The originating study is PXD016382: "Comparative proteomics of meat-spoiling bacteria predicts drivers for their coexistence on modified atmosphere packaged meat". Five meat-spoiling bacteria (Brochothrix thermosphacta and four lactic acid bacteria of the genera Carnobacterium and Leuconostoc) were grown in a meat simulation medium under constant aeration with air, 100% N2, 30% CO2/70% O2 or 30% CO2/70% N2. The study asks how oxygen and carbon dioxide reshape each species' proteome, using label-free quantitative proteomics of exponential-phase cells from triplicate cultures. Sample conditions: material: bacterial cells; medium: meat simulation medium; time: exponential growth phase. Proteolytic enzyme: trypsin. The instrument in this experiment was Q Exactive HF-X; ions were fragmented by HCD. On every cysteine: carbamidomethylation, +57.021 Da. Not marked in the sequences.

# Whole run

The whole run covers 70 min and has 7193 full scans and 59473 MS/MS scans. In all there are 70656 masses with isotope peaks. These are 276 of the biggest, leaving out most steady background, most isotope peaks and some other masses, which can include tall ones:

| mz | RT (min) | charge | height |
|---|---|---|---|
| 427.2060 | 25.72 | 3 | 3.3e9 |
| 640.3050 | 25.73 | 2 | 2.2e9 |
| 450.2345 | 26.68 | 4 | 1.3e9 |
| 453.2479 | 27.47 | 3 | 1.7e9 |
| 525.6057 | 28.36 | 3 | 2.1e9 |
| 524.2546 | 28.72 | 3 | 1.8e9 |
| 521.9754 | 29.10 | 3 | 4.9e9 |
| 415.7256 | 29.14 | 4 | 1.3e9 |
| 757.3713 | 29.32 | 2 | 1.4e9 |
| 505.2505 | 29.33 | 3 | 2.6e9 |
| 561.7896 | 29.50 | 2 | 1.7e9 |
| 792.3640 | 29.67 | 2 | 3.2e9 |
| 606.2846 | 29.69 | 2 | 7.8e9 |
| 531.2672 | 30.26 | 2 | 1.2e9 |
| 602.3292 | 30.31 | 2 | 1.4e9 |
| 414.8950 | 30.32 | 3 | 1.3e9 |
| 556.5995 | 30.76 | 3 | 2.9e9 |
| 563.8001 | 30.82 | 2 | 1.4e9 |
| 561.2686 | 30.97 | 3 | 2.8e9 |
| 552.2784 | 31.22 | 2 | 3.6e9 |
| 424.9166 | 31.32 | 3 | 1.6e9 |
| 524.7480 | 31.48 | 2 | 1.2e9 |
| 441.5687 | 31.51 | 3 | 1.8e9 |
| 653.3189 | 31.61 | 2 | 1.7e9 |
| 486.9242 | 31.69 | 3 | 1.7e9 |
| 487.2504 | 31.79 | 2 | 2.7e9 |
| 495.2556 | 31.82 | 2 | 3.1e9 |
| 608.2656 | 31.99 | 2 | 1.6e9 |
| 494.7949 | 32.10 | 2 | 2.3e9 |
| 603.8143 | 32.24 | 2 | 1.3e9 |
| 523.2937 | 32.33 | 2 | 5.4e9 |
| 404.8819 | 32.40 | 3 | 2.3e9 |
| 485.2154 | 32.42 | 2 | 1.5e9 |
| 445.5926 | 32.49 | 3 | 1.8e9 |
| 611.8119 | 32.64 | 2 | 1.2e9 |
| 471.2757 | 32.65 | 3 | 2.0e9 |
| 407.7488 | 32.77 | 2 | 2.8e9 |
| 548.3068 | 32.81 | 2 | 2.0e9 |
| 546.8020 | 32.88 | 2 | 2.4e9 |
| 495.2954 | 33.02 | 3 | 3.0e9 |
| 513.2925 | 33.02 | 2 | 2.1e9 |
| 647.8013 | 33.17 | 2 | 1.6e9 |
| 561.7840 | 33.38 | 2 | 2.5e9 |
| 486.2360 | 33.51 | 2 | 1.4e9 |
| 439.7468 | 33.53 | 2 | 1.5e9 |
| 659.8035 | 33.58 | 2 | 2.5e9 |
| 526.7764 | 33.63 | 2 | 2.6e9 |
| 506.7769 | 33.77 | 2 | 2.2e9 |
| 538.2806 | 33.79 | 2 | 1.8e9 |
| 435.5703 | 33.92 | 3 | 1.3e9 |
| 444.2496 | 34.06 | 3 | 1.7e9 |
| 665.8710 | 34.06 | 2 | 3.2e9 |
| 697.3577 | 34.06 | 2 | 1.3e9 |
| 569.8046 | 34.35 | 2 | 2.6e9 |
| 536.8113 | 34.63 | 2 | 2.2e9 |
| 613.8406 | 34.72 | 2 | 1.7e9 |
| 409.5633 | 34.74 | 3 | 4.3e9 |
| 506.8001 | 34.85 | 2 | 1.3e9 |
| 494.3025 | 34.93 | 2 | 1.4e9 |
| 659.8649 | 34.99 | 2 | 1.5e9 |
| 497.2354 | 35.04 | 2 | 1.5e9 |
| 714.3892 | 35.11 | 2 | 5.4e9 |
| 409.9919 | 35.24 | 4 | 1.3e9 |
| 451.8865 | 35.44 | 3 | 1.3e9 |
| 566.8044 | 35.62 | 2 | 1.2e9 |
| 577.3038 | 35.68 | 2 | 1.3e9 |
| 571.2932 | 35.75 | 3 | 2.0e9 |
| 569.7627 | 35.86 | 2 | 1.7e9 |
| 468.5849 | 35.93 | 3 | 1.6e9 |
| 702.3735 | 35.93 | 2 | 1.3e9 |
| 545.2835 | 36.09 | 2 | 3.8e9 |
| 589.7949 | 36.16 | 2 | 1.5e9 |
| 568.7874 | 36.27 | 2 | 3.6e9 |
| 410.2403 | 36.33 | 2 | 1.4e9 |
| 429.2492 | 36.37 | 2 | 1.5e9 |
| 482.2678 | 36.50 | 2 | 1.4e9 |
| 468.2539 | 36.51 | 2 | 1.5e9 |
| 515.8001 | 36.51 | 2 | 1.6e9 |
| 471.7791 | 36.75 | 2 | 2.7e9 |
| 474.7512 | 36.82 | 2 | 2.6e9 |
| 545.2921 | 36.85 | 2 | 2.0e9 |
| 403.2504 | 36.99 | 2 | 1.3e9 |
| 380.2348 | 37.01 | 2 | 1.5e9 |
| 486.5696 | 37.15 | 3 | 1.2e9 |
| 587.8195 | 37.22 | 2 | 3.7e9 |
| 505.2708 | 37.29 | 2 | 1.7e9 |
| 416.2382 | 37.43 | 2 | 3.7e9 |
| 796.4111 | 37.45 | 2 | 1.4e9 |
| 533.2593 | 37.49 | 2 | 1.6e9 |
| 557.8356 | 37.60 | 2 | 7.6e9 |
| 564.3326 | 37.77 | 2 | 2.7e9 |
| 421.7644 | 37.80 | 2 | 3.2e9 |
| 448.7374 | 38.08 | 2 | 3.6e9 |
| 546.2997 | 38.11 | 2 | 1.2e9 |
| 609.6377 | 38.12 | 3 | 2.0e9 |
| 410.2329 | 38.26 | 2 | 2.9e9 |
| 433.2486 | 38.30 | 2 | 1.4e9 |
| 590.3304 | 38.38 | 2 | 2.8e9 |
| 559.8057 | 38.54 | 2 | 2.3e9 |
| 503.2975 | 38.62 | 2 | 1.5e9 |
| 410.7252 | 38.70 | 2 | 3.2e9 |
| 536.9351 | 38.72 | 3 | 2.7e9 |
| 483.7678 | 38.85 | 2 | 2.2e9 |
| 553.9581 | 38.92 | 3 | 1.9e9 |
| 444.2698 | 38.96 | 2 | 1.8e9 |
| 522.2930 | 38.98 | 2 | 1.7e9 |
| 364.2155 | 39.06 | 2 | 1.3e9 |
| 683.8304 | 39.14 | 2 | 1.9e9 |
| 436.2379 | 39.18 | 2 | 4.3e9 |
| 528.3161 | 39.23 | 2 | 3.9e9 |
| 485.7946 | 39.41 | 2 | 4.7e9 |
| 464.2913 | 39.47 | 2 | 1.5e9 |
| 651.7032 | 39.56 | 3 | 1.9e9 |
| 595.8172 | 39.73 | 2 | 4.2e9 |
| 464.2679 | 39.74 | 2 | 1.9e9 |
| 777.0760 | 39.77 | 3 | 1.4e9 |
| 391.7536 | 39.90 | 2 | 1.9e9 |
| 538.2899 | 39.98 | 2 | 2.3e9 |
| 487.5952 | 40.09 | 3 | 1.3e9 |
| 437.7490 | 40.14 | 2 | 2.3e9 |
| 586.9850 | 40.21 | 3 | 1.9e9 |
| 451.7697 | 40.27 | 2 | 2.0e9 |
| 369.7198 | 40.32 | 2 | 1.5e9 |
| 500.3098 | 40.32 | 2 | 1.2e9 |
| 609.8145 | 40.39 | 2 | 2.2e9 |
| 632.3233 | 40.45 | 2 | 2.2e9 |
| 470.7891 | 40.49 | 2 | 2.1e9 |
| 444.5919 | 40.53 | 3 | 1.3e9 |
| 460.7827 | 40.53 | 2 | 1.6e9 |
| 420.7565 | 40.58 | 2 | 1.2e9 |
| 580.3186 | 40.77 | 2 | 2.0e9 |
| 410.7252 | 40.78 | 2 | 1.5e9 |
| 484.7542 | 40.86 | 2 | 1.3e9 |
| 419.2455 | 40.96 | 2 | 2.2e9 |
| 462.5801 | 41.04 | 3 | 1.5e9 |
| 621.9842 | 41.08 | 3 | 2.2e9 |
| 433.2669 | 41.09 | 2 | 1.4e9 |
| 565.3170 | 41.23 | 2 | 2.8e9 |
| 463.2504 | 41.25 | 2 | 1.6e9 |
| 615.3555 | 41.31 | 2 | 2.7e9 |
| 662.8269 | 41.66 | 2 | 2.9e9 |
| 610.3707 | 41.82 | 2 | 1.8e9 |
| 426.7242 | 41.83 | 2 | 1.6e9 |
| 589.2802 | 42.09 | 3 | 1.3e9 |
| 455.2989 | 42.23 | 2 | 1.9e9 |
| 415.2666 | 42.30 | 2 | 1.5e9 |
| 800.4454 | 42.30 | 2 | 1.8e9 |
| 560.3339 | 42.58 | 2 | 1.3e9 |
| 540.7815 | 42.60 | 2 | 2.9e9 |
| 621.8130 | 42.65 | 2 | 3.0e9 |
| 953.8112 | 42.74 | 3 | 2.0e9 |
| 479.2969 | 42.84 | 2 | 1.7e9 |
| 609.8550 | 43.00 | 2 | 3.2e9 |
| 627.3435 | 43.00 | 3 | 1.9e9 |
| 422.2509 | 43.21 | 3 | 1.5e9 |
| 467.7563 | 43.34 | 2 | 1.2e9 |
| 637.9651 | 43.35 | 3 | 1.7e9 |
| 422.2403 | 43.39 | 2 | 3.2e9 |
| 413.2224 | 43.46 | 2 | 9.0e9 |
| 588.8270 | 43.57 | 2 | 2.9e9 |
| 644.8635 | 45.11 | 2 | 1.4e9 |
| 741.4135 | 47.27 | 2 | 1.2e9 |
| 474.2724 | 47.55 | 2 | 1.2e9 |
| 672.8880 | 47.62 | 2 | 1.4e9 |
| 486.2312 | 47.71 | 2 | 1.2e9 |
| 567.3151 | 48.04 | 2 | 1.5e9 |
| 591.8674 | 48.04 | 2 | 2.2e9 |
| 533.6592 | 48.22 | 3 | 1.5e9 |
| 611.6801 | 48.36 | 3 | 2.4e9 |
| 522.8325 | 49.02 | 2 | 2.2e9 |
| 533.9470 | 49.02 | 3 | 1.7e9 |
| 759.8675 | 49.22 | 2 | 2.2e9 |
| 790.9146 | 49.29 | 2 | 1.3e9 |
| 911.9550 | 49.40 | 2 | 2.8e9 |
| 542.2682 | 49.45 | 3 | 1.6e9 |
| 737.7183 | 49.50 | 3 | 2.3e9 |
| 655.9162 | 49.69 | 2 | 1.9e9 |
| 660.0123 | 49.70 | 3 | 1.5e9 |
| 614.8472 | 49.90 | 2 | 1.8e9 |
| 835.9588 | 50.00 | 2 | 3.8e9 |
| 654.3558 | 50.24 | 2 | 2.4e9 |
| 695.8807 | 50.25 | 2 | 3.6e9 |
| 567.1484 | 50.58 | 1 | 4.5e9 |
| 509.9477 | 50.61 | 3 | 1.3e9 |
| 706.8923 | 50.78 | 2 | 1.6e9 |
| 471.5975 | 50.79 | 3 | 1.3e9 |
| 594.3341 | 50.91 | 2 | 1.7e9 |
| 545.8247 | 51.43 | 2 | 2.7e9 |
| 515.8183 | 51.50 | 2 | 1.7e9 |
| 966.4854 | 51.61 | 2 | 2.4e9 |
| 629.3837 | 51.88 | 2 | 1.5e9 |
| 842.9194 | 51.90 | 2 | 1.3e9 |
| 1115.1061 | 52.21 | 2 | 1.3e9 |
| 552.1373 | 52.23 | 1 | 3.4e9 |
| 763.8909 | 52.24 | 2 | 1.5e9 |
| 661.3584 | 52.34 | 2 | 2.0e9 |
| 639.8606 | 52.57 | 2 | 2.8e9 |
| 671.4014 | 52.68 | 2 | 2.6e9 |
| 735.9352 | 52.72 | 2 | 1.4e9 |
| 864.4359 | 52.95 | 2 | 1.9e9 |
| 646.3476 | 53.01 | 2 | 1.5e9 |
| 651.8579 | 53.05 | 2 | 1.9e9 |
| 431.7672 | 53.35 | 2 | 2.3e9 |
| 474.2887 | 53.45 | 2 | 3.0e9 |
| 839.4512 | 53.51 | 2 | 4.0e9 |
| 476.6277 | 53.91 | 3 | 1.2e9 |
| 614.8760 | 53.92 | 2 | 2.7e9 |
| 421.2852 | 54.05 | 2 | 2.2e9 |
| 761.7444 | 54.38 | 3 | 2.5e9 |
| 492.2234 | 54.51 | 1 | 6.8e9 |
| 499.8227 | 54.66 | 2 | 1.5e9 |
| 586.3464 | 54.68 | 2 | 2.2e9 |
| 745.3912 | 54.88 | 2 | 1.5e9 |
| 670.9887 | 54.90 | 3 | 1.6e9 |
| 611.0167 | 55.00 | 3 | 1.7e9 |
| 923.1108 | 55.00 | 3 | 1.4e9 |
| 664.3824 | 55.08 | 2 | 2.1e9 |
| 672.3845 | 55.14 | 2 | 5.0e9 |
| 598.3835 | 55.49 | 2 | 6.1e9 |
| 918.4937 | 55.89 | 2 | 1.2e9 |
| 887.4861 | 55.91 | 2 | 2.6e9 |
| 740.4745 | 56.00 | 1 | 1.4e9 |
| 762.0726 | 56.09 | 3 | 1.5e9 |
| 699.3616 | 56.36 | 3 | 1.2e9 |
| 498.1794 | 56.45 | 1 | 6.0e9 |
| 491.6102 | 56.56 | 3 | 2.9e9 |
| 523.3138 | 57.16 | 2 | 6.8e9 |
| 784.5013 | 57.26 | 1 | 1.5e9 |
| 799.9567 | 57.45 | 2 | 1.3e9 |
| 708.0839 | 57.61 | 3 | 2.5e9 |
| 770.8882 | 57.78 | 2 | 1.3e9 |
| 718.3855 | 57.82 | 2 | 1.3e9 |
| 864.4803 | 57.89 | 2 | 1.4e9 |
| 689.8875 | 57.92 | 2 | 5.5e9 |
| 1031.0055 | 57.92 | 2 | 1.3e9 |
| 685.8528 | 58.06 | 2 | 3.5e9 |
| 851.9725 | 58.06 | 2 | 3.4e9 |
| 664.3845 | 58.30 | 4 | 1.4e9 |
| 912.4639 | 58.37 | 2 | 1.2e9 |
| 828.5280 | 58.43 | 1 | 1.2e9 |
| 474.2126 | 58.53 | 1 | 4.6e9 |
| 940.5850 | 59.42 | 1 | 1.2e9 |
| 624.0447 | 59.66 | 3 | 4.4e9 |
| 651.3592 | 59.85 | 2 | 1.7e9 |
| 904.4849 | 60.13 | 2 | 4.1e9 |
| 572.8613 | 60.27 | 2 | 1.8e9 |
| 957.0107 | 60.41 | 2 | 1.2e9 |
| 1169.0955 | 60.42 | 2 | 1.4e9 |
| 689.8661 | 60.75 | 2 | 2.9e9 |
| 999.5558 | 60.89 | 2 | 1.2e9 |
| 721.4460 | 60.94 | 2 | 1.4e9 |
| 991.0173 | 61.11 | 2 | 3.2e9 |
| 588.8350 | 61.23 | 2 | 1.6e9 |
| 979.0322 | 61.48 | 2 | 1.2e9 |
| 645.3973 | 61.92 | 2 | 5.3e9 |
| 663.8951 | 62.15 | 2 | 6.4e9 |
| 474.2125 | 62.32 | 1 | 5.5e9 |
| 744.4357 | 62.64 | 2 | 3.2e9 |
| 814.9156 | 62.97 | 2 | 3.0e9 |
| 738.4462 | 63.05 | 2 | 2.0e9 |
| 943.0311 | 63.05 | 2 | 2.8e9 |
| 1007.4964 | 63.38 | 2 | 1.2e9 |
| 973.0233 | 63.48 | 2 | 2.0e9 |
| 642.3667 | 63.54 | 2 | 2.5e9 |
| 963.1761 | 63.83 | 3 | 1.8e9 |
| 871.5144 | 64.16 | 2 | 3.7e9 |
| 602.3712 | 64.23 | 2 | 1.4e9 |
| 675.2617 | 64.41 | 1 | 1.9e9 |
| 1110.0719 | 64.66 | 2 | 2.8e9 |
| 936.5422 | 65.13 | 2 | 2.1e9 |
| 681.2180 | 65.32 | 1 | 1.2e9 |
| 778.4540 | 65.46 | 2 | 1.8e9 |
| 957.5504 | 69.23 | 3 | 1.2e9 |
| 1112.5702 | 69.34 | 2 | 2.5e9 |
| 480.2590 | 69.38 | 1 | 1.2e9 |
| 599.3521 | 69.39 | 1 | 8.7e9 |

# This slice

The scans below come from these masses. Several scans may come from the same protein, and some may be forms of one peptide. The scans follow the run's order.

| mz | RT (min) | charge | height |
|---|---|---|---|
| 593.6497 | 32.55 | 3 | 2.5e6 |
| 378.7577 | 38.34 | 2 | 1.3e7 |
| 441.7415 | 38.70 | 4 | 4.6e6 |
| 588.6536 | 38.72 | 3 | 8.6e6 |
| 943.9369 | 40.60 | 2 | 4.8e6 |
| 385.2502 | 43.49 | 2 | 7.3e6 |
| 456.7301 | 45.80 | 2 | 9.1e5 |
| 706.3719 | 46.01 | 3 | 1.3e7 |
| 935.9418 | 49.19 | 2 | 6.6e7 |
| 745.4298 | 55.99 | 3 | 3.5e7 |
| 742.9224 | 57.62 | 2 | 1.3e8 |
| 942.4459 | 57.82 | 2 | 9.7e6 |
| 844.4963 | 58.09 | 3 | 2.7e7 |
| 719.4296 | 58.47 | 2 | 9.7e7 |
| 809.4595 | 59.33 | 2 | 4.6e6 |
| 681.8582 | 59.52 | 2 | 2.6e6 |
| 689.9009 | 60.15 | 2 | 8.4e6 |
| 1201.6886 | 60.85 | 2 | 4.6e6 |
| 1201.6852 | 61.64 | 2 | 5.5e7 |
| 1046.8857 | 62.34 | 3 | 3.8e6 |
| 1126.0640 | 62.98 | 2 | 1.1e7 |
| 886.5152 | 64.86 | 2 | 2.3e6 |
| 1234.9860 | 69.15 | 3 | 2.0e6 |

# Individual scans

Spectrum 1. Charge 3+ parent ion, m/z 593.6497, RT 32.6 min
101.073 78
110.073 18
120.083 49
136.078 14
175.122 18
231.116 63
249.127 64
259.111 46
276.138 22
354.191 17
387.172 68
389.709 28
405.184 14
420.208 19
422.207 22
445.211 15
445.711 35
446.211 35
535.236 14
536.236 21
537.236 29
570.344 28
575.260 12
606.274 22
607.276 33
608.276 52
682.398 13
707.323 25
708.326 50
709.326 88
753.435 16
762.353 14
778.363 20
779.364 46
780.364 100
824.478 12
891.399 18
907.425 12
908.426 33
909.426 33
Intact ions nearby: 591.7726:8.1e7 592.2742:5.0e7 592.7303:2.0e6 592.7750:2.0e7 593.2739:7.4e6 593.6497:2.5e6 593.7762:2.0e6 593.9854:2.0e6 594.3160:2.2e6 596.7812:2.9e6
What it could be:
#1 HGVIHYAVANM(+15.99)PGAVAR (prob. 90%)
Protein: Alanine dehydrogenase (ald, A0A7Z8D3I3)
Labelled peaks:
101.073 78 ?
110.073 18 imm(H)
120.083 49 ?
136.078 14 imm(Y)
175.122 18 y1+
231.116 63 ?
249.127 64 ?
259.111 46 ?
276.138 22 ?
354.191 17 b6++
387.172 68 ?
389.709 28 b7++
405.184 14 ?
420.208 19 ?
422.207 22 ?
445.211 15 ?
445.711 35 ?
446.211 35 ?
535.236 14 ?
536.236 21 ?
537.236 29 ?
570.344 28 y6+
575.260 12 ?
606.274 22 ?
607.276 33 ?
608.276 52 ?
682.398 13 ?
707.323 25 ?
708.326 50 ?
709.326 88 b14-NH3++
753.435 16 ?
762.353 14 ?
778.363 20 ?
779.364 46 ?
780.364 100 ?
824.478 12 ?
891.399 18 ?
907.425 12 ?
908.426 33 ?
909.426 33 ?

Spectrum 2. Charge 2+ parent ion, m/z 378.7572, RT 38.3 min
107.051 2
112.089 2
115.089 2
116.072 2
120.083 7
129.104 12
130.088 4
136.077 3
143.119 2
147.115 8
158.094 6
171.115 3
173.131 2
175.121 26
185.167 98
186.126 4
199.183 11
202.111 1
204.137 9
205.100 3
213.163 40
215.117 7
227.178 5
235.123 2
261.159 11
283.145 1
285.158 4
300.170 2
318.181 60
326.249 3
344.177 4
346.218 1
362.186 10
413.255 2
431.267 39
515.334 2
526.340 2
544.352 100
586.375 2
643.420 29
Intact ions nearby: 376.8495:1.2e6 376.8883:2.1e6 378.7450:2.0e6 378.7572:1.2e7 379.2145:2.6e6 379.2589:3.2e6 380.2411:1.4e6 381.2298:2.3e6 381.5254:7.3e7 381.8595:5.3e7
What it could be:
#1 IVIIGGGK (prob. 99%)
Protein: Alanine dehydrogenase (ald, A0A7Z8D3I3)
Labelled peaks:
107.051 2 ?
112.089 2 ?
115.089 2 ?
116.072 2 ?
120.083 7 ?
129.104 12 y1-H2O+
130.088 4 y1-NH3+
136.077 3 ?
143.119 2 IG-CO internal
147.115 8 y1+
158.094 6 ?
171.115 3 IG internal
173.131 2 ?
175.121 26 ?
185.167 98 a2+
186.126 4 y2-H2O+
199.183 11 II-CO internal
202.111 1 ?
204.137 9 y2+
205.100 3 ?
213.163 40 b2+
215.117 7 ?
227.178 5 II internal
235.123 2 ?
261.159 11 y3+
283.145 1 ?
285.158 4 IGGG internal
300.170 2 y4-H2O+
318.181 60 y4+
326.249 3 b3+
344.177 4 ?
346.218 1 ?
362.186 10 ?
413.255 2 ?
431.267 39 y5+
515.334 2 ?
526.340 2 ?
544.352 100 y6+
586.375 2 ?
643.420 29 y7+

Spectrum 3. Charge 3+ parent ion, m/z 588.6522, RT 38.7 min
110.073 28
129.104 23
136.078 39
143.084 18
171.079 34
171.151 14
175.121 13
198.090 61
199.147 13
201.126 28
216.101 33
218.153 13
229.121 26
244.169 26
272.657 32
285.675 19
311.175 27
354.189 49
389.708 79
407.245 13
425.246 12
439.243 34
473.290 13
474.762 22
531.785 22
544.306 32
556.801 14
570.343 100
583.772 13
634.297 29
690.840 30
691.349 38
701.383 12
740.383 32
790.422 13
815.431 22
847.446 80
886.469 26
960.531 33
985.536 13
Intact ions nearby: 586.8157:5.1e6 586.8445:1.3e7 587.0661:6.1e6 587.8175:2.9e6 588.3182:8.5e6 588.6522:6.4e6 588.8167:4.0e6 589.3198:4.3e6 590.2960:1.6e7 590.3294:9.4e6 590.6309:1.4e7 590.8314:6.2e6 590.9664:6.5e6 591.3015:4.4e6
What it could be:
#1 HGVIHYAVANMPGAVAR at M+1 (prob. 99%)
Protein: Alanine dehydrogenase (ald, A0A7Z8D3I3)
Labelled peaks:
110.073 28 imm(H)
129.104 23 ?
136.078 39 imm(Y)
143.084 18 ?
171.079 34 ?
171.151 14 ?
175.121 13 y1+
198.090 61 ?
199.147 13 ?
201.126 28 ?
216.101 33 ?
218.153 13 ?
229.121 26 ?
244.169 26 ?
272.657 32 b5++
285.675 19 y6++
311.175 27 ?
354.189 49 b6++
389.708 79 b7++
407.245 13 b4+
425.246 12 ?
439.243 34 b8++
473.290 13 y5+
474.762 22 b9++
531.785 22 b10++
544.306 32 b5+
556.801 14 ?
570.343 100 y6+
583.772 13 ?
634.297 29 ?
690.840 30 ?
691.349 38 ?
701.383 12 y7+
740.383 32 ?
790.422 13 ?
815.431 22 y8+
847.446 80 ?
886.469 26 y9+
960.531 33 ?
985.536 13 y10+

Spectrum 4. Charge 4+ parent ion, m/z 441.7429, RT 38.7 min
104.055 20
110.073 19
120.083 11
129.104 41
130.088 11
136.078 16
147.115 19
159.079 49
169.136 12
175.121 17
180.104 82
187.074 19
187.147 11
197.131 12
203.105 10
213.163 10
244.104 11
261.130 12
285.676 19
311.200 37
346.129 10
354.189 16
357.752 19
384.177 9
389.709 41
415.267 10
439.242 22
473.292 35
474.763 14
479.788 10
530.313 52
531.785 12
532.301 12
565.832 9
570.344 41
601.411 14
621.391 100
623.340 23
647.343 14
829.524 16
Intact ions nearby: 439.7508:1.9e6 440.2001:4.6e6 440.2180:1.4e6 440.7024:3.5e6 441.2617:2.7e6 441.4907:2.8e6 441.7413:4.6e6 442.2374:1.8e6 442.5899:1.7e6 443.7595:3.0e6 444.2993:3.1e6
What it could be:
#1 HGVIHYAVANMPGAVAR at M+1 (prob. 99%)
Protein: Alanine dehydrogenase (ald, A0A7Z8D3I3)
Labelled peaks:
104.055 20 imm(M)
110.073 19 imm(H)
120.083 11 ?
129.104 41 ?
130.088 11 ?
136.078 16 imm(Y)
147.115 19 ?
159.079 49 ?
169.136 12 ?
175.121 17 y1+
180.104 82 ?
187.074 19 ?
187.147 11 ?
197.131 12 ?
203.105 10 ?
213.163 10 ?
244.104 11 ?
261.130 12 ?
285.676 19 y6++
311.200 37 ?
346.129 10 ?
354.189 16 b6++
357.752 19 ?
384.177 9 ?
389.709 41 b7++
415.267 10 ?
439.242 22 b8++
473.292 35 y5+
474.763 14 b9++
479.788 10 ?
530.313 52 ?
531.785 12 b10++
532.301 12 ?
565.832 9 ?
570.344 41 y6+
601.411 14 ?
621.391 100 ?
623.340 23 ?
647.343 14 ?
829.524 16 ?

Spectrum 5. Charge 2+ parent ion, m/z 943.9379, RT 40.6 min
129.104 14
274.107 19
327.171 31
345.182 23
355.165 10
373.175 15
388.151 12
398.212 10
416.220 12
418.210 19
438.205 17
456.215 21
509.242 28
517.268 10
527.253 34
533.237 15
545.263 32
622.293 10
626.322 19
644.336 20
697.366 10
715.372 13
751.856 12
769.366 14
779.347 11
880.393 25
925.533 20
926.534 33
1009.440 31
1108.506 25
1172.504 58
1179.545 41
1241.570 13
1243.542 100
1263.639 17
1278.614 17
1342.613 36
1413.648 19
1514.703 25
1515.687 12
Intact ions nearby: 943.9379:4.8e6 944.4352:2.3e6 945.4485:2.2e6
What it could be:
#1 ESGVTAVAYETM(+15.99)VDNER (prob. 99%)
Protein: Alanine dehydrogenase (ald, A0A7Z8D3I3)
Labelled peaks:
129.104 14 ?
274.107 19 b3+
327.171 31 ?
345.182 23 a4+
355.165 10 b4-H2O+
373.175 15 b4+
388.151 12 ?
398.212 10 ?
416.220 12 ?
418.210 19 y3+
438.205 17 ?
456.215 21 b5-H2O+
509.242 28 ?
517.268 10 a6+
527.253 34 b6-H2O+
533.237 15 y4+
545.263 32 b6+
622.293 10 ?
626.322 19 b7-H2O+
644.336 20 b7+
697.366 10 b8-H2O+
715.372 13 b8+
751.856 12 ?
769.366 14 ?
779.347 11 y6+
880.393 25 y7+
925.533 20 ?
926.534 33 ?
1009.440 31 y8+
1108.506 25 y9-CH4SO+
1172.504 58 y9+
1179.545 41 y10-CH4SO+
1241.570 13 ?
1243.542 100 y10+
1263.639 17 ?
1278.614 17 y11-CH4SO+
1342.613 36 y11+
1413.648 19 y12+
1514.703 25 y13+
1515.687 12 ?

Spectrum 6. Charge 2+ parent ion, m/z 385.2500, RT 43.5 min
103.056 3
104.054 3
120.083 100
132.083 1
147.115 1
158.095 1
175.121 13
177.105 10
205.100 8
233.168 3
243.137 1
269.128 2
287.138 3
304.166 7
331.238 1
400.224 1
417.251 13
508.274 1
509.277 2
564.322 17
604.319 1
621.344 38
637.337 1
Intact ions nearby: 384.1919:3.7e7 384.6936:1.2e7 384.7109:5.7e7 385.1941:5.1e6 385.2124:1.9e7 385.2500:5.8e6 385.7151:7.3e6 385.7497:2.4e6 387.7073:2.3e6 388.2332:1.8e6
What it could be: unassigned

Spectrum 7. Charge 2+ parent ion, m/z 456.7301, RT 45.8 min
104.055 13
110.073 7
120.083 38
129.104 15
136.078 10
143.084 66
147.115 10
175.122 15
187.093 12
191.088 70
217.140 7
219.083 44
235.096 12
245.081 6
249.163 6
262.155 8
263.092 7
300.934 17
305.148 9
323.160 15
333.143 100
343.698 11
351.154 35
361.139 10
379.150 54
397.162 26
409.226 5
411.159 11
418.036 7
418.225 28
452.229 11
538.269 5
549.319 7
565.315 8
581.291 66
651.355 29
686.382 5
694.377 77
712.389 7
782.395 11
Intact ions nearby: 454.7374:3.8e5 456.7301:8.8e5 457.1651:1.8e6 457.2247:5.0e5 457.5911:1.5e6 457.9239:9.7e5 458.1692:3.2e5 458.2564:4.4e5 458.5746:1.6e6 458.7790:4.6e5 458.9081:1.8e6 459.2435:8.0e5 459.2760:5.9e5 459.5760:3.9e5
What it could be:
#1 SMLYGWR (prob. 95%)
Protein: YqgU-like 6-bladed beta-propeller domain-containing protein (CKN69_12250, A0A2R8A1Z9)
Labelled peaks:
104.055 13 imm(M)
110.073 7 ?
120.083 38 ?
129.104 15 ?
136.078 10 imm(Y)
143.084 66 ?
147.115 10 ?
175.122 15 y1+
187.093 12 ?
191.088 70 a2+
217.140 7 ?
219.083 44 b2+
235.096 12 ?
245.081 6 ?
249.163 6 ?
262.155 8 ?
263.092 7 ?
300.934 17 ?
305.148 9 ?
323.160 15 ?
333.143 100 ?
343.698 11 ?
351.154 35 ?
361.139 10 ?
379.150 54 ?
397.162 26 ?
409.226 5 ?
411.159 11 ?
418.036 7 ?
418.225 28 y3+
452.229 11 ?
538.269 5 ?
549.319 7 ?
565.315 8 ?
581.291 66 y4+
651.355 29 ?
686.382 5 ?
694.377 77 y5+
712.389 7 ?
782.395 11 ?
Likely also present: MMLEFSR, charge 2, m/z 457.22; its peaks: y2+ 262.155, b2+ 263.092, y3+ 409.226, y4+ 538.269, y5+ 651.355, y6+ 782.395

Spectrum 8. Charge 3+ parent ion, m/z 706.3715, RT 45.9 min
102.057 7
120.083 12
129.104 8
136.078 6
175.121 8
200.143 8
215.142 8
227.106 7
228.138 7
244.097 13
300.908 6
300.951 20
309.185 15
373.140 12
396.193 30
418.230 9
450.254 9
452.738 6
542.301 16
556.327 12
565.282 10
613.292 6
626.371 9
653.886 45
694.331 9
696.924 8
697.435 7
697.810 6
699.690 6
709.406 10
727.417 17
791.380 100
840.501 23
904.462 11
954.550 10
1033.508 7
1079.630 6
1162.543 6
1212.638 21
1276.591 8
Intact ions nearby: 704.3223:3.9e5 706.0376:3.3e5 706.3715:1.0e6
What it could be: none found

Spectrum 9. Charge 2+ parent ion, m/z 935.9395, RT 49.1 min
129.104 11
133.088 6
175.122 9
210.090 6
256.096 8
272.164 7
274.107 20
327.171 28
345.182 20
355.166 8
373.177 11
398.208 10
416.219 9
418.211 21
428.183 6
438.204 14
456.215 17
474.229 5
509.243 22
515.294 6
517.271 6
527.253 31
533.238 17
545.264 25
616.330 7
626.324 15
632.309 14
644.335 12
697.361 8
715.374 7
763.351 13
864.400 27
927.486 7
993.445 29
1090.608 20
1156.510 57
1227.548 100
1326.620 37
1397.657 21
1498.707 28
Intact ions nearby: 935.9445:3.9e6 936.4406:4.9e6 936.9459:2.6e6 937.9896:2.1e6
Compared with scan 5, the neutral mass is about 16.00 Da lighter. Recurring here: scan 5's b3+, b4+, b6+, b7+, b8+, y3+ and y4+. Moved by the same mass: that scan's y6+ to 763.351, y7+ to 864.400, y8+ to 993.445, y9+ to 1156.510, y10+ to 1227.548.
What it could be:
#1 ESGVTAVAYETMVDNER (prob. 99%)
Protein: Alanine dehydrogenase (ald, A0A7Z8D3I3)
Labelled peaks:
129.104 11 ?
133.088 6 ?
175.122 9 y1+
210.090 6 ?
256.096 8 b3-H2O+
272.164 7 VTA internal
274.107 20 b3+
327.171 28 ?
345.182 20 a4+
355.166 8 b4-H2O+
373.177 11 b4+
398.208 10 ?
416.219 9 ?
418.211 21 y3+
428.183 6 ?
438.204 14 ?
456.215 17 b5-H2O+
474.229 5 b5+
509.243 22 ?
515.294 6 ?
517.271 6 a6+
527.253 31 b6-H2O+
533.238 17 y4+
545.264 25 b6+
616.330 7 ?
626.324 15 b7-H2O+
632.309 14 y5+
644.335 12 b7+
697.361 8 b8-H2O+
715.374 7 b8+
763.351 13 y6+
864.400 27 y7+
927.486 7 ?
993.445 29 y8+
1090.608 20 ?
1156.510 57 y9+
1227.548 100 y10+
1326.620 37 y11+
1397.657 21 y12+
1498.707 28 y13+

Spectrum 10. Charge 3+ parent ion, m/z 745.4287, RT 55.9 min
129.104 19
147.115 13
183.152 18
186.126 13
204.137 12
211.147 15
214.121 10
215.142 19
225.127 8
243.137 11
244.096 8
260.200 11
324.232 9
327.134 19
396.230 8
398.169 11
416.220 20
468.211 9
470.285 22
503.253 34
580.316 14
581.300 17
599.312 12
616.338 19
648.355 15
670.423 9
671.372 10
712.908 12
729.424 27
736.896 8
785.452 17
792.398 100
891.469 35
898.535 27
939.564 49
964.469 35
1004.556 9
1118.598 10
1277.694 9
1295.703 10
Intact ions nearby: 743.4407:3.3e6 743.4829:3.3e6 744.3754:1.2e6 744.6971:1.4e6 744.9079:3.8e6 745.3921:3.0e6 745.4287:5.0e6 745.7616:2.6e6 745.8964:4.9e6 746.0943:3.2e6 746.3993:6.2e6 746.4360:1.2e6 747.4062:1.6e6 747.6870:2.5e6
What it could be:
#1 KVETIVDLPDNAPILISPDGK (prob. 90%)
Protein: YqgU-like 6-bladed beta-propeller domain-containing protein (CKN69_12250, A0A2R8A1Z9)
Labelled peaks:
129.104 19 y1-H2O+
147.115 13 y1+
183.152 18 ?
186.126 13 y2-H2O+
204.137 12 y2+
211.147 15 b2-NH3+
214.121 10 ?
215.142 19 TI internal
225.127 8 ?
243.137 11 ?
244.096 8 ?
260.200 11 ?
324.232 9 PIL internal
327.134 19 PDN internal
396.230 8 NAPI internal
398.169 11 ?
416.220 20 y4+
468.211 9 ?
470.285 22 y9++
503.253 34 y5+
580.316 14 ?
581.300 17 ?
599.312 12 y6-NH3+
616.338 19 y6+
648.355 15 b12++
670.423 9 b6+
671.372 10 ?
712.908 12 ?
729.424 27 y7+
736.896 8 ?
785.452 17 b7+
792.398 100 ?
891.469 35 ?
898.535 27 b8+
939.564 49 y9+
964.469 35 ?
1004.556 9 ?
1118.598 10 ?
1277.694 9 b12-H2O+
1295.703 10 b12+

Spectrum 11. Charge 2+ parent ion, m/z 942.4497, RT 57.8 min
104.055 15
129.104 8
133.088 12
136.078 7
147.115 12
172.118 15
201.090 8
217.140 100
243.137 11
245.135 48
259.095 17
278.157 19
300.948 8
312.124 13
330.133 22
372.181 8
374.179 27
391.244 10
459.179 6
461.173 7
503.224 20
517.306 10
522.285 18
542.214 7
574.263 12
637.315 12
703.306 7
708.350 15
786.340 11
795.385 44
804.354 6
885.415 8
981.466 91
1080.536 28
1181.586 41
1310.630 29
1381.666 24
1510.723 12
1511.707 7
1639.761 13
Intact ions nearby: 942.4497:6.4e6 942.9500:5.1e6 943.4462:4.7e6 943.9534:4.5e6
What it could be:
#1 MIEEAETVWSADMIMK (prob. 99%)
Protein: Alanine dehydrogenase (ald, A0A7Z8D3I3) (or a close relative)
Labelled peaks:
104.055 15 imm(M)
129.104 8 y1-H2O+
133.088 12 ?
136.078 7 ?
147.115 12 y1+
172.118 15 ?
201.090 8 EA internal
217.140 100 a2+
243.137 11 IE internal
245.135 48 b2+
259.095 17 EE internal
278.157 19 y2+
300.948 8 ?
312.124 13 EEA-H2O internal
330.133 22 EEA internal
372.181 8 IEE internal
374.179 27 b3+
391.244 10 y3+
459.179 6 EEAE internal
461.173 7 ?
503.224 20 b4+
517.306 10 ?
522.285 18 y4+
542.214 7 ?
574.263 12 b5+
637.315 12 y5+
703.306 7 b6+
708.350 15 y6+
786.340 11 b7-H2O+
795.385 44 y7+
804.354 6 b7+
885.415 8 b8-H2O+
981.466 91 y8+
1080.536 28 y9+
1181.586 41 y10+
1310.630 29 y11+
1381.666 24 y12+
1510.723 12 y13+
1511.707 7 ?
1639.761 13 y14+

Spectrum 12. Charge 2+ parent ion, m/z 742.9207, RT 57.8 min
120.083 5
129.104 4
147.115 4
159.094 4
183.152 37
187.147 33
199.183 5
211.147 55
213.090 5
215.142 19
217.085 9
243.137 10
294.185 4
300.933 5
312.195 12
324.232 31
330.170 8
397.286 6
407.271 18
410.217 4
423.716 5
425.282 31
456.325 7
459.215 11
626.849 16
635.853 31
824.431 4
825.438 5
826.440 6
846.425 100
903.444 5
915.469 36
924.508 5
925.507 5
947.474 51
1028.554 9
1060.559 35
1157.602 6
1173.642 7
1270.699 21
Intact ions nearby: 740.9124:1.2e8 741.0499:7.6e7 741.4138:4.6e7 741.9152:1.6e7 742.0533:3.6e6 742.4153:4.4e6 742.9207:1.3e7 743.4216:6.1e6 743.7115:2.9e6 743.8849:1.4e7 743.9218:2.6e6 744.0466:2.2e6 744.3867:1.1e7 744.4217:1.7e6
What it could be:
#1 TLPLLTPMSEVAGR (prob. 90%)
Protein: Alanine dehydrogenase (ald, A0A7Z8D3I3)
Labelled peaks:
120.083 5 ?
129.104 4 ?
147.115 4 ?
159.094 4 ?
183.152 37 LP-CO internal
187.147 33 a2+
199.183 5 ?
211.147 55 LP internal
213.090 5 ?
215.142 19 b2+
217.085 9 ?
243.137 10 ?
294.185 4 b3-H2O+
300.933 5 ?
312.195 12 b3+
324.232 31 LPL internal
330.170 8 ?
397.286 6 a4+
407.271 18 b4-H2O+
410.217 4 ?
423.716 5 y8++
425.282 31 b4+
456.325 7 ?
459.215 11 ?
626.849 16 y12-H2O++
635.853 31 y12++
824.431 4 ?
825.438 5 ?
826.440 6 ?
846.425 100 y8+
903.444 5 ?
915.469 36 ?
924.508 5 ?
925.507 5 ?
947.474 51 y9+
1028.554 9 ?
1060.559 35 y10+
1157.602 6 ?
1173.642 7 y11+
1270.699 21 y12+
Likely also present: TDIELPWEQLDK, charge 2, m/z 743.88; its peaks: y1+ 147.115, b2+ 217.085, b3+ 330.170, b4+ 459.215, y7+ 915.469, y8+ 1028.554, y9+ 1157.602

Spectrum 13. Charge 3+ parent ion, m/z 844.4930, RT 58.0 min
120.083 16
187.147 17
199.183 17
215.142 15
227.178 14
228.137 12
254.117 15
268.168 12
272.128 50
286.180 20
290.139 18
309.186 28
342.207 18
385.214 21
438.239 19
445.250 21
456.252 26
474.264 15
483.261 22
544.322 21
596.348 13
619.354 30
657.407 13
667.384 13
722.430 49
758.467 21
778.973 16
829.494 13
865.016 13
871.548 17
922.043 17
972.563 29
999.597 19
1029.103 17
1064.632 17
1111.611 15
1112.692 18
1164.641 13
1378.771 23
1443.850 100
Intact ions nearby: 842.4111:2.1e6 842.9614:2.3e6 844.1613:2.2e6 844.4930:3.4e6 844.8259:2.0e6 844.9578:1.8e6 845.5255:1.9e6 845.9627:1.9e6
What it could be:
#1 TSTLALTNATLPYALQIANQGIKK at M+1 (prob. 99%)
Protein: Alanine dehydrogenase (ald, A0A7Z8D3I3)
Labelled peaks:
120.083 16 ?
187.147 17 TL-CO internal
199.183 17 ?
215.142 15 TL internal
227.178 14 ?
228.137 12 ?
254.117 15 ?
268.168 12 TLA-H2O internal
272.128 50 b3-H2O+
286.180 20 TLA internal
290.139 18 b3+
309.186 28 ?
342.207 18 ?
385.214 21 b4-H2O+
438.239 19 ?
445.250 21 LPYA internal
456.252 26 b5-H2O+
474.264 15 b5+
483.261 22 ?
544.322 21 ?
596.348 13 ?
619.354 30 ?
657.407 13 ?
667.384 13 ?
722.430 49 y13++
758.467 21 y7+
778.973 16 y14++
829.494 13 y15++
865.016 13 y16++
871.548 17 y8+
922.043 17 y17++
972.563 29 y18++
999.597 19 ?
1029.103 17 y19++
1064.632 17 y20++
1111.611 15 ?
1112.692 18 y10+
1164.641 13 ?
1378.771 23 ?
1443.850 100 y13+

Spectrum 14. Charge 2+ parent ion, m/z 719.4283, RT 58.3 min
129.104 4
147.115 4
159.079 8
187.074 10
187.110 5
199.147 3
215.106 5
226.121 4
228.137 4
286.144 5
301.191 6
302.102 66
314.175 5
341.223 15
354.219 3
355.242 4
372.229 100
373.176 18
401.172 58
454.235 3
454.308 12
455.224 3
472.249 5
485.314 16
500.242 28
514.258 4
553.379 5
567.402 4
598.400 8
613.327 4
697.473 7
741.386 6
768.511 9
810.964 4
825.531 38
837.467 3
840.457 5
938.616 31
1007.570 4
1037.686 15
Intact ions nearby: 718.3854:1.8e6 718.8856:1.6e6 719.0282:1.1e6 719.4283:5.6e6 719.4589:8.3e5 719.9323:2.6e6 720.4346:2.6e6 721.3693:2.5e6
What it could be:
#1 DADVVIGAVLIPGAK (prob. 99%)
Protein: a variant or close relative of Alanine dehydrogenase (ald, A0A7Z8D3I3)
Labelled peaks:
129.104 4 y1-H2O+
147.115 4 y1+
159.079 8 a2+
187.074 10 b2+
187.110 5 DV-CO internal
199.147 3 VV internal
215.106 5 DV internal
226.121 4 PGA internal
228.137 4 GAV internal
286.144 5 ADV internal
301.191 6 ?
302.102 66 b3+
314.175 5 DVV internal
341.223 15 VIGA internal
354.219 3 y4-H2O+
355.242 4 ?
372.229 100 y4+
373.176 18 a4+
401.172 58 b4+
454.235 3 ?
454.308 12 ?
455.224 3 ?
472.249 5 a5+
485.314 16 y5+
500.242 28 b5+
514.258 4 ?
553.379 5 ?
567.402 4 ?
598.400 8 y6+
613.327 4 b6+
697.473 7 y7+
741.386 6 b8+
768.511 9 y8+
810.964 4 ?
825.531 38 y9+
837.467 3 ?
840.457 5 b9+
938.616 31 y10+
1007.570 4 ?
1037.686 15 y11+

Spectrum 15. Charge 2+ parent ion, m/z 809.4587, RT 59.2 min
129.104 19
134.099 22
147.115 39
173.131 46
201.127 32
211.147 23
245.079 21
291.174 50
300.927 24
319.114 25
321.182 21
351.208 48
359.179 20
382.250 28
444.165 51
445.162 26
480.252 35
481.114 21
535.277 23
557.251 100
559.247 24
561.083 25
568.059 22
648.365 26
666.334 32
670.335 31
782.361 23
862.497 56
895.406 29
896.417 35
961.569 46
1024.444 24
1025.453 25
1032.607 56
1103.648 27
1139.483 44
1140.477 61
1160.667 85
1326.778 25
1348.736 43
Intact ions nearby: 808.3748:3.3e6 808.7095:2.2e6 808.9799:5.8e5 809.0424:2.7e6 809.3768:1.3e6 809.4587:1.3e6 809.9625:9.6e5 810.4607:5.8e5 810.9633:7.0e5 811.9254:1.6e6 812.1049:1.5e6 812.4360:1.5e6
What it could be:
#1 VGIGMGAAVTILDVSSK (prob. 99%)
Protein: Alanine dehydrogenase (ald, A0A7Z8D3I3)
Labelled peaks:
129.104 19 a2+
134.099 22 ?
147.115 39 y1+
173.131 46 ?
201.127 32 ?
211.147 23 ?
245.079 21 ?
291.174 50 ?
300.927 24 ?
319.114 25 ?
321.182 21 y3+
351.208 48 ?
359.179 20 GIGM internal
382.250 28 ?
444.165 51 ?
445.162 26 ?
480.252 35 ?
481.114 21 ?
535.277 23 y5+
557.251 100 ?
559.247 24 ?
561.083 25 ?
568.059 22 ?
648.365 26 y6+
666.334 32 ?
670.335 31 ?
782.361 23 ?
862.497 56 y8+
895.406 29 ?
896.417 35 ?
961.569 46 y9+
1024.444 24 ?
1025.453 25 ?
1032.607 56 y10+
1103.648 27 y11+
1139.483 44 ?
1140.477 61 ?
1160.667 85 y12+
1326.778 25 ?
1348.736 43 y14+

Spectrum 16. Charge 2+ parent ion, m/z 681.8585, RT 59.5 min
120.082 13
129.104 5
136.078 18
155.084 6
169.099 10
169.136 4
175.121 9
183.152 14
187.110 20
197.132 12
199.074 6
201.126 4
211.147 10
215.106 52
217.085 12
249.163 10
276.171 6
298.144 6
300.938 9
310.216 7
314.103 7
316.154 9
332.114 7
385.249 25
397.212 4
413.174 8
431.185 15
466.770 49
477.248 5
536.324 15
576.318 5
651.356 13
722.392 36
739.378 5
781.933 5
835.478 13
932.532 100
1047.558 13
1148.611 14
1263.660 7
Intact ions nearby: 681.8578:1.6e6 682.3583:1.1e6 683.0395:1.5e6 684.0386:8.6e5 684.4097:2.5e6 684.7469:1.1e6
What it could be: no reliable match

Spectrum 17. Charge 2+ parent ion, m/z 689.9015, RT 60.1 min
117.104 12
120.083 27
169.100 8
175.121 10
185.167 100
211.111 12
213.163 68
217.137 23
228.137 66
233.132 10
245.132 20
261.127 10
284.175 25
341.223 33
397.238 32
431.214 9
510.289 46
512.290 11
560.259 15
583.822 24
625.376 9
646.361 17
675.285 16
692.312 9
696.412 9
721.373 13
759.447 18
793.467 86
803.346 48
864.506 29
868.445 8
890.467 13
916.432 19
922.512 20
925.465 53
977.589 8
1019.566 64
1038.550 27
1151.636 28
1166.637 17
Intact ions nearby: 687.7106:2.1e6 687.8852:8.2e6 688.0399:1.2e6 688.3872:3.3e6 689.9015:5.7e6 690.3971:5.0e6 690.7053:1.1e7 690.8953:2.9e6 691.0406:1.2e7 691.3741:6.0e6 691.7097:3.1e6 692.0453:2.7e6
What it could be:
#1 LVFPYLTQLER (prob. 99%)
Protein: YqgU-like 6-bladed beta-propeller domain-containing protein (CKN69_12250, A0A2R8A1Z9)
Labelled peaks:
117.104 12 ?
120.083 27 imm(F)
169.100 8 ?
175.121 10 y1+
185.167 100 a2+
211.111 12 ?
213.163 68 b2+
217.137 23 ?
228.137 66 ?
233.132 10 ?
245.132 20 ?
261.127 10 ?
284.175 25 ?
341.223 33 ?
397.238 32 ?
431.214 9 ?
510.289 46 y8++
512.290 11 ?
560.259 15 ?
583.822 24 y9++
625.376 9 ?
646.361 17 y5+
675.285 16 ?
692.312 9 ?
696.412 9 ?
721.373 13 ?
759.447 18 y6+
793.467 86 ?
803.346 48 ?
864.506 29 ?
868.445 8 ?
890.467 13 ?
916.432 19 ?
922.512 20 y7+
925.465 53 ?
977.589 8 ?
1019.566 64 y8+
1038.550 27 ?
1151.636 28 ?
1166.637 17 y9+
Likely also present: VQLIGFGNFEVR, charge 2, m/z 689.89; its peaks: b2+ 228.137, b3+ 341.223, y6+ 721.373, y7+ 868.445, y8+ 925.465, y9+ 1038.550, y10+ 1151.636

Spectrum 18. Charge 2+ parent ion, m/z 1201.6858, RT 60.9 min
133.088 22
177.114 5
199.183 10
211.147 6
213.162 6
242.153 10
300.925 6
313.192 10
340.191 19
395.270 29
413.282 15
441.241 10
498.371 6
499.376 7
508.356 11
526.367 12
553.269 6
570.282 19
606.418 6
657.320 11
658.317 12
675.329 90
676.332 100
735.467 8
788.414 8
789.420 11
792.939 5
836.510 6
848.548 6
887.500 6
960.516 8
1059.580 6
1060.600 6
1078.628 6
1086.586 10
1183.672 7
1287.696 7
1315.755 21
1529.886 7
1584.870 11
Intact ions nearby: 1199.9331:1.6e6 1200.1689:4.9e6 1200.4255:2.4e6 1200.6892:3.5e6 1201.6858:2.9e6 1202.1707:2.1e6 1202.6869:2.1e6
What it could be:
#1 TSTLALTNATLPYALQIANQGIK (prob. 60%)
Protein: Alanine dehydrogenase (ald, A0A7Z8D3I3), if the peptide is right
Labelled peaks:
133.088 22 ?
177.114 5 ?
199.183 10 ?
211.147 6 ?
213.162 6 ?
242.153 10 ?
300.925 6 ?
313.192 10 ?
340.191 19 ?
395.270 29 ?
413.282 15 ?
441.241 10 ?
498.371 6 ?
499.376 7 ?
508.356 11 ?
526.367 12 ?
553.269 6 ?
570.282 19 ?
606.418 6 ?
657.320 11 ?
658.317 12 ?
675.329 90 ?
676.332 100 ?
735.467 8 ?
788.414 8 ?
789.420 11 ?
792.939 5 ?
836.510 6 ?
848.548 6 ?
887.500 6 ?
960.516 8 ?
1059.580 6 ?
1060.600 6 ?
1078.628 6 ?
1086.586 10 ?
1183.672 7 ?
1287.696 7 ?
1315.755 21 y12+
1529.886 7 y14+
1584.870 11 ?

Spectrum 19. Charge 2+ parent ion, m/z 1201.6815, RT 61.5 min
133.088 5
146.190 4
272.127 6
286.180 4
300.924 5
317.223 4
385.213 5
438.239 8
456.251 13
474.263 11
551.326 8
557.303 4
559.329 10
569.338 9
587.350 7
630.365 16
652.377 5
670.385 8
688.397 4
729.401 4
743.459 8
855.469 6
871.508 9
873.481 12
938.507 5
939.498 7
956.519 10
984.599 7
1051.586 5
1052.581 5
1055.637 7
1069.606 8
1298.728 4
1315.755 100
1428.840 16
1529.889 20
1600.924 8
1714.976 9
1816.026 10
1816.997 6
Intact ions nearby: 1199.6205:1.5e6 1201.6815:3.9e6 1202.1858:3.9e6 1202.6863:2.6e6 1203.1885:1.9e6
What it could be:
#1 TSTLALTNATLPYALQIANQGIK (prob. 99%)
Protein: Alanine dehydrogenase (ald, A0A7Z8D3I3)
Labelled peaks:
133.088 5 ?
146.190 4 ?
272.127 6 b3-H2O+
286.180 4 TLA internal
300.924 5 ?
317.223 4 y3+
385.213 5 b4-H2O+
438.239 8 ?
456.251 13 b5-H2O+
474.263 11 b5+
551.326 8 ?
557.303 4 ?
559.329 10 y5+
569.338 9 b6-H2O+
587.350 7 b6+
630.365 16 y6+
652.377 5 ?
670.385 8 b7-H2O+
688.397 4 b7+
729.401 4 ?
743.459 8 y7+
855.469 6 b9-H2O+
871.508 9 y8+
873.481 12 b9+
938.507 5 ?
939.498 7 ?
956.519 10 b10-H2O+
984.599 7 y9+
1051.586 5 ?
1052.581 5 ?
1055.637 7 y10+
1069.606 8 b11-H2O+
1298.728 4 y12-NH3+
1315.755 100 y12+
1428.840 16 y13+
1529.889 20 y14+
1600.924 8 y15+
1714.976 9 y16+
1816.026 10 y17+
1816.997 6 ?

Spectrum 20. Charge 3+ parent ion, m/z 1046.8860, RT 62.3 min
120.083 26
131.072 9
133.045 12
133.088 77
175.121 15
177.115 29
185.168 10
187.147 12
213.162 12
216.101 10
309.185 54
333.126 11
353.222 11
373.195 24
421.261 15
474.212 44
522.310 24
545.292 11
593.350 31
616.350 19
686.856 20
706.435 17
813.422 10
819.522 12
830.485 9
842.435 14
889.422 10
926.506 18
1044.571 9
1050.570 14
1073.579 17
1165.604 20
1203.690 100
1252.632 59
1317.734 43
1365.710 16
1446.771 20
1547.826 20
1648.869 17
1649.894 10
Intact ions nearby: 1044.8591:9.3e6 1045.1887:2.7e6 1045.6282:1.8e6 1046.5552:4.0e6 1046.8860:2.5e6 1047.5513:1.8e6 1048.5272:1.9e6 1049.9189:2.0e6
What it could be:
#1 RLAELDDLFGNQINTAISN(+0.98)GYTIAQELR at M+2 (prob. 90%)
Protein: Alanine dehydrogenase (ald, A0A7Z8D3I3)
Labelled peaks:
120.083 26 imm(F)
131.072 9 ?
133.045 12 ?
133.088 77 ?
175.121 15 y1+
177.115 29 ?
185.168 10 ?
187.147 12 ?
213.162 12 ?
216.101 10 ?
309.185 54 ?
333.126 11 ?
353.222 11 ?
373.195 24 ?
421.261 15 ?
474.212 44 ?
522.310 24 ?
545.292 11 ?
593.350 31 ?
616.350 19 y5+
686.856 20 b12++
706.435 17 ?
813.422 10 b7+
819.522 12 ?
830.485 9 y7+
842.435 14 b15-NH3++
889.422 10 ?
926.506 18 b8+
1044.571 9 ?
1050.570 14 y9+
1073.579 17 b9+
1165.604 20 y10+
1203.690 100 ?
1252.632 59 y11+
1317.734 43 ?
1365.710 16 y12+
1446.771 20 ?
1547.826 20 ?
1648.869 17 ?
1649.894 10 ?

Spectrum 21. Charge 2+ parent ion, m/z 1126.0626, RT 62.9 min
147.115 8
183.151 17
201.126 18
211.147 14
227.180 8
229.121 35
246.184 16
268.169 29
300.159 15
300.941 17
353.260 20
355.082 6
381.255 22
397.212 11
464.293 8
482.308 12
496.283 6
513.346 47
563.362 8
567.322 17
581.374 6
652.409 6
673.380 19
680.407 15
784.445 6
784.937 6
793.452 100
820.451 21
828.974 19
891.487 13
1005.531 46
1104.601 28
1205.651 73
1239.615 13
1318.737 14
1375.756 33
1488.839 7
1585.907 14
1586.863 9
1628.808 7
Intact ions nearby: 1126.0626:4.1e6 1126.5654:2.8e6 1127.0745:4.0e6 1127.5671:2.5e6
What it could be: unidentified

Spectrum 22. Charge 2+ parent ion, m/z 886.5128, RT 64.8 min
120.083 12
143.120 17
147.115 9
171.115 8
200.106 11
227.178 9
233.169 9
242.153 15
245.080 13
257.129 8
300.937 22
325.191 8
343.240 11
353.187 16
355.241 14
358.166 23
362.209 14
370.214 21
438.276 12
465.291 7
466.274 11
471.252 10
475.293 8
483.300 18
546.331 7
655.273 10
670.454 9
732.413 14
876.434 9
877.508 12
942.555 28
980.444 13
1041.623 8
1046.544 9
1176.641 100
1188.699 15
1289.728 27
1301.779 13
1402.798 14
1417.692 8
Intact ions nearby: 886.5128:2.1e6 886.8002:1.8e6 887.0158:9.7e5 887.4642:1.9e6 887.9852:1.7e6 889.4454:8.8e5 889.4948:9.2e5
What it could be:
#1 EDLILFTYLHLAPVK (prob. 99%)
Protein: Alanine dehydrogenase (ald, A0A7Z8D3I3)
Labelled peaks:
120.083 12 imm(F)
143.120 17 ?
147.115 9 y1+
171.115 8 ?
200.106 11 ?
227.178 9 ?
233.169 9 ?
242.153 15 ?
245.080 13 b2+
257.129 8 ?
300.937 22 ?
325.191 8 ?
343.240 11 y3+
353.187 16 ?
355.241 14 ?
358.166 23 b3+
362.209 14 ?
370.214 21 ?
438.276 12 ?
465.291 7 ?
466.274 11 ?
471.252 10 b4+
475.293 8 ?
483.300 18 ?
546.331 7 ?
655.273 10 ?
670.454 9 ?
732.413 14 ?
876.434 9 ?
877.508 12 precursor-H2O++
942.555 28 ?
980.444 13 ?
1041.623 8 y9+
1046.544 9 ?
1176.641 100 ?
1188.699 15 y10+
1289.728 27 ?
1301.779 13 y11+
1402.798 14 ?
1417.692 8 ?

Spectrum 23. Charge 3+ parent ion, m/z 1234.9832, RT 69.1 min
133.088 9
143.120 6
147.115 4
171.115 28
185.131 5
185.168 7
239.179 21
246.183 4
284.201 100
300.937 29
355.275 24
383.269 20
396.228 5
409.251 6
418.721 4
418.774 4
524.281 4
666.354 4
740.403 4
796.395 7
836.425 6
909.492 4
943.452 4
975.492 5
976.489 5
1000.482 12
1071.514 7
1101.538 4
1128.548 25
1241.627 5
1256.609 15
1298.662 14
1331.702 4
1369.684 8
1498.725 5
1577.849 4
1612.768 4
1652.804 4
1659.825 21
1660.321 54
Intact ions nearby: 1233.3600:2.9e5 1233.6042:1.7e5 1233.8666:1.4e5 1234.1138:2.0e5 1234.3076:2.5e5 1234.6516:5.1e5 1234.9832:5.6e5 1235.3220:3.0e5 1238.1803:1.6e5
What it could be:
#1 VAIVPAGVATLVEAGHEVFVENEAGIGAGFSNADYVK at M+2 (prob. 70%)
#2 VAIVPAGVATLVEAGHEVFVEN(+0.98)EAGIGAGFSNADYVK at M+1 (prob. 15%)
Either deamidation, or the instrument picked a heavier isotope.
Protein: Alanine dehydrogenase (ald, A0A7Z8D3I3)
Labelled peaks for the first candidate:
133.088 9 ?
143.120 6 a2+
147.115 4 y1+
171.115 28 b2+
185.131 5 AI internal
185.168 7 ?
239.179 21 ?
246.183 4 y2+
284.201 100 b3+
300.937 29 ?
355.275 24 a4+
383.269 20 b4+
396.228 5 PAGVA internal
409.251 6 y3+
418.721 4 ?
418.774 4 ?
524.281 4 y4+
666.354 4 ?
740.403 4 ?
796.395 7 y7+
836.425 6 ?
909.492 4 ?
943.452 4 y8+
975.492 5 ?
976.489 5 ?
1000.482 12 y9+
1071.514 7 y10+
1101.538 4 ?
1128.548 25 y11+
1241.627 5 y12+
1256.609 15 ?
1298.662 14 y13+
1331.702 4 ?
1369.684 8 y14+
1498.725 5 y15+
1577.849 4 ?
1612.768 4 y16+
1652.804 4 ?
1659.825 21 y33++
1660.321 54 y33++ iso1

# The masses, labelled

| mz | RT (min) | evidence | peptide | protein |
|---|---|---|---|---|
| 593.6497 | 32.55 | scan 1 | HGVIHYAVANM(+15.99)PGAVAR | ald |
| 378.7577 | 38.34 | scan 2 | IVIIGGGK | ald |
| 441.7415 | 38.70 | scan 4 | HGVIHYAVANMPGAVAR at M+1 | ald |
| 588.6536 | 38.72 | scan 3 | HGVIHYAVANMPGAVAR at M+1 | ald |
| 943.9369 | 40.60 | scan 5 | ESGVTAVAYETM(+15.99)VDNER | ald |
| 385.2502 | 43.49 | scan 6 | not assigned | - |
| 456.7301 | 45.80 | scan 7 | SMLYGWR | YqgU-like 6-bladed beta-propeller domain-containing protein (A0A2R8A1Z9) |
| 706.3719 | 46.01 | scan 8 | not assigned | - |
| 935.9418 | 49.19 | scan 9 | ESGVTAVAYETMVDNER | ald |
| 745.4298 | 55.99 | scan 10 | KVETIVDLPDNAPILISPDGK | YqgU-like 6-bladed beta-propeller domain-containing protein (A0A2R8A1Z9) |
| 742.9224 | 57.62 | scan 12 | TLPLLTPMSEVAGR | ald |
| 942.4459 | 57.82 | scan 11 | MIEEAETVWSADMIMK | ald (or a close relative) |
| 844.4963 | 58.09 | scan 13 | TSTLALTNATLPYALQIANQGIKK at M+1 | ald |
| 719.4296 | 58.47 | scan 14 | DADVVIGAVLIPGAK | a variant or close relative of ald |
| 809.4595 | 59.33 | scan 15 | VGIGMGAAVTILDVSSK | ald |
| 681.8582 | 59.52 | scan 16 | not assigned | - |
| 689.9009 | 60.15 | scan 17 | LVFPYLTQLER | YqgU-like 6-bladed beta-propeller domain-containing protein (A0A2R8A1Z9) |
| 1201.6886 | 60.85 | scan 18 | TSTLALTNATLPYALQIANQGIK (uncertain) | ald, if the peptide is right |
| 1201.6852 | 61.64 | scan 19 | TSTLALTNATLPYALQIANQGIK | ald |
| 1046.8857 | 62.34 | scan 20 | RLAELDDLFGNQINTAISN(+0.98)GYTIAQELR at M+2 | ald |
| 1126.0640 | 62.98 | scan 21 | not assigned | - |
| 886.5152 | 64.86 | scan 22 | EDLILFTYLHLAPVK | ald |
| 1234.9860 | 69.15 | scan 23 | VAIVPAGVATLVEAGHEVFVENEAGIGAGFSNADYVK at M+2 (uncertain) | ald |

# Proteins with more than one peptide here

- Scans 1, 2, 3, 4, 5, 9, 11, 12, 13, 14, 15, 19, 20, 22 and 23: 12 peptides of Alanine dehydrogenase (ald, A0A7Z8D3I3) or of its close relatives. Scan 18 may belong here too.
- Scans 7, 10 and 17: 3 peptides of YqgU-like 6-bladed beta-propeller domain-containing protein (CKN69_12250, A0A2R8A1Z9). These scans cover residues 279-289 and 322-349 of its 372 residues.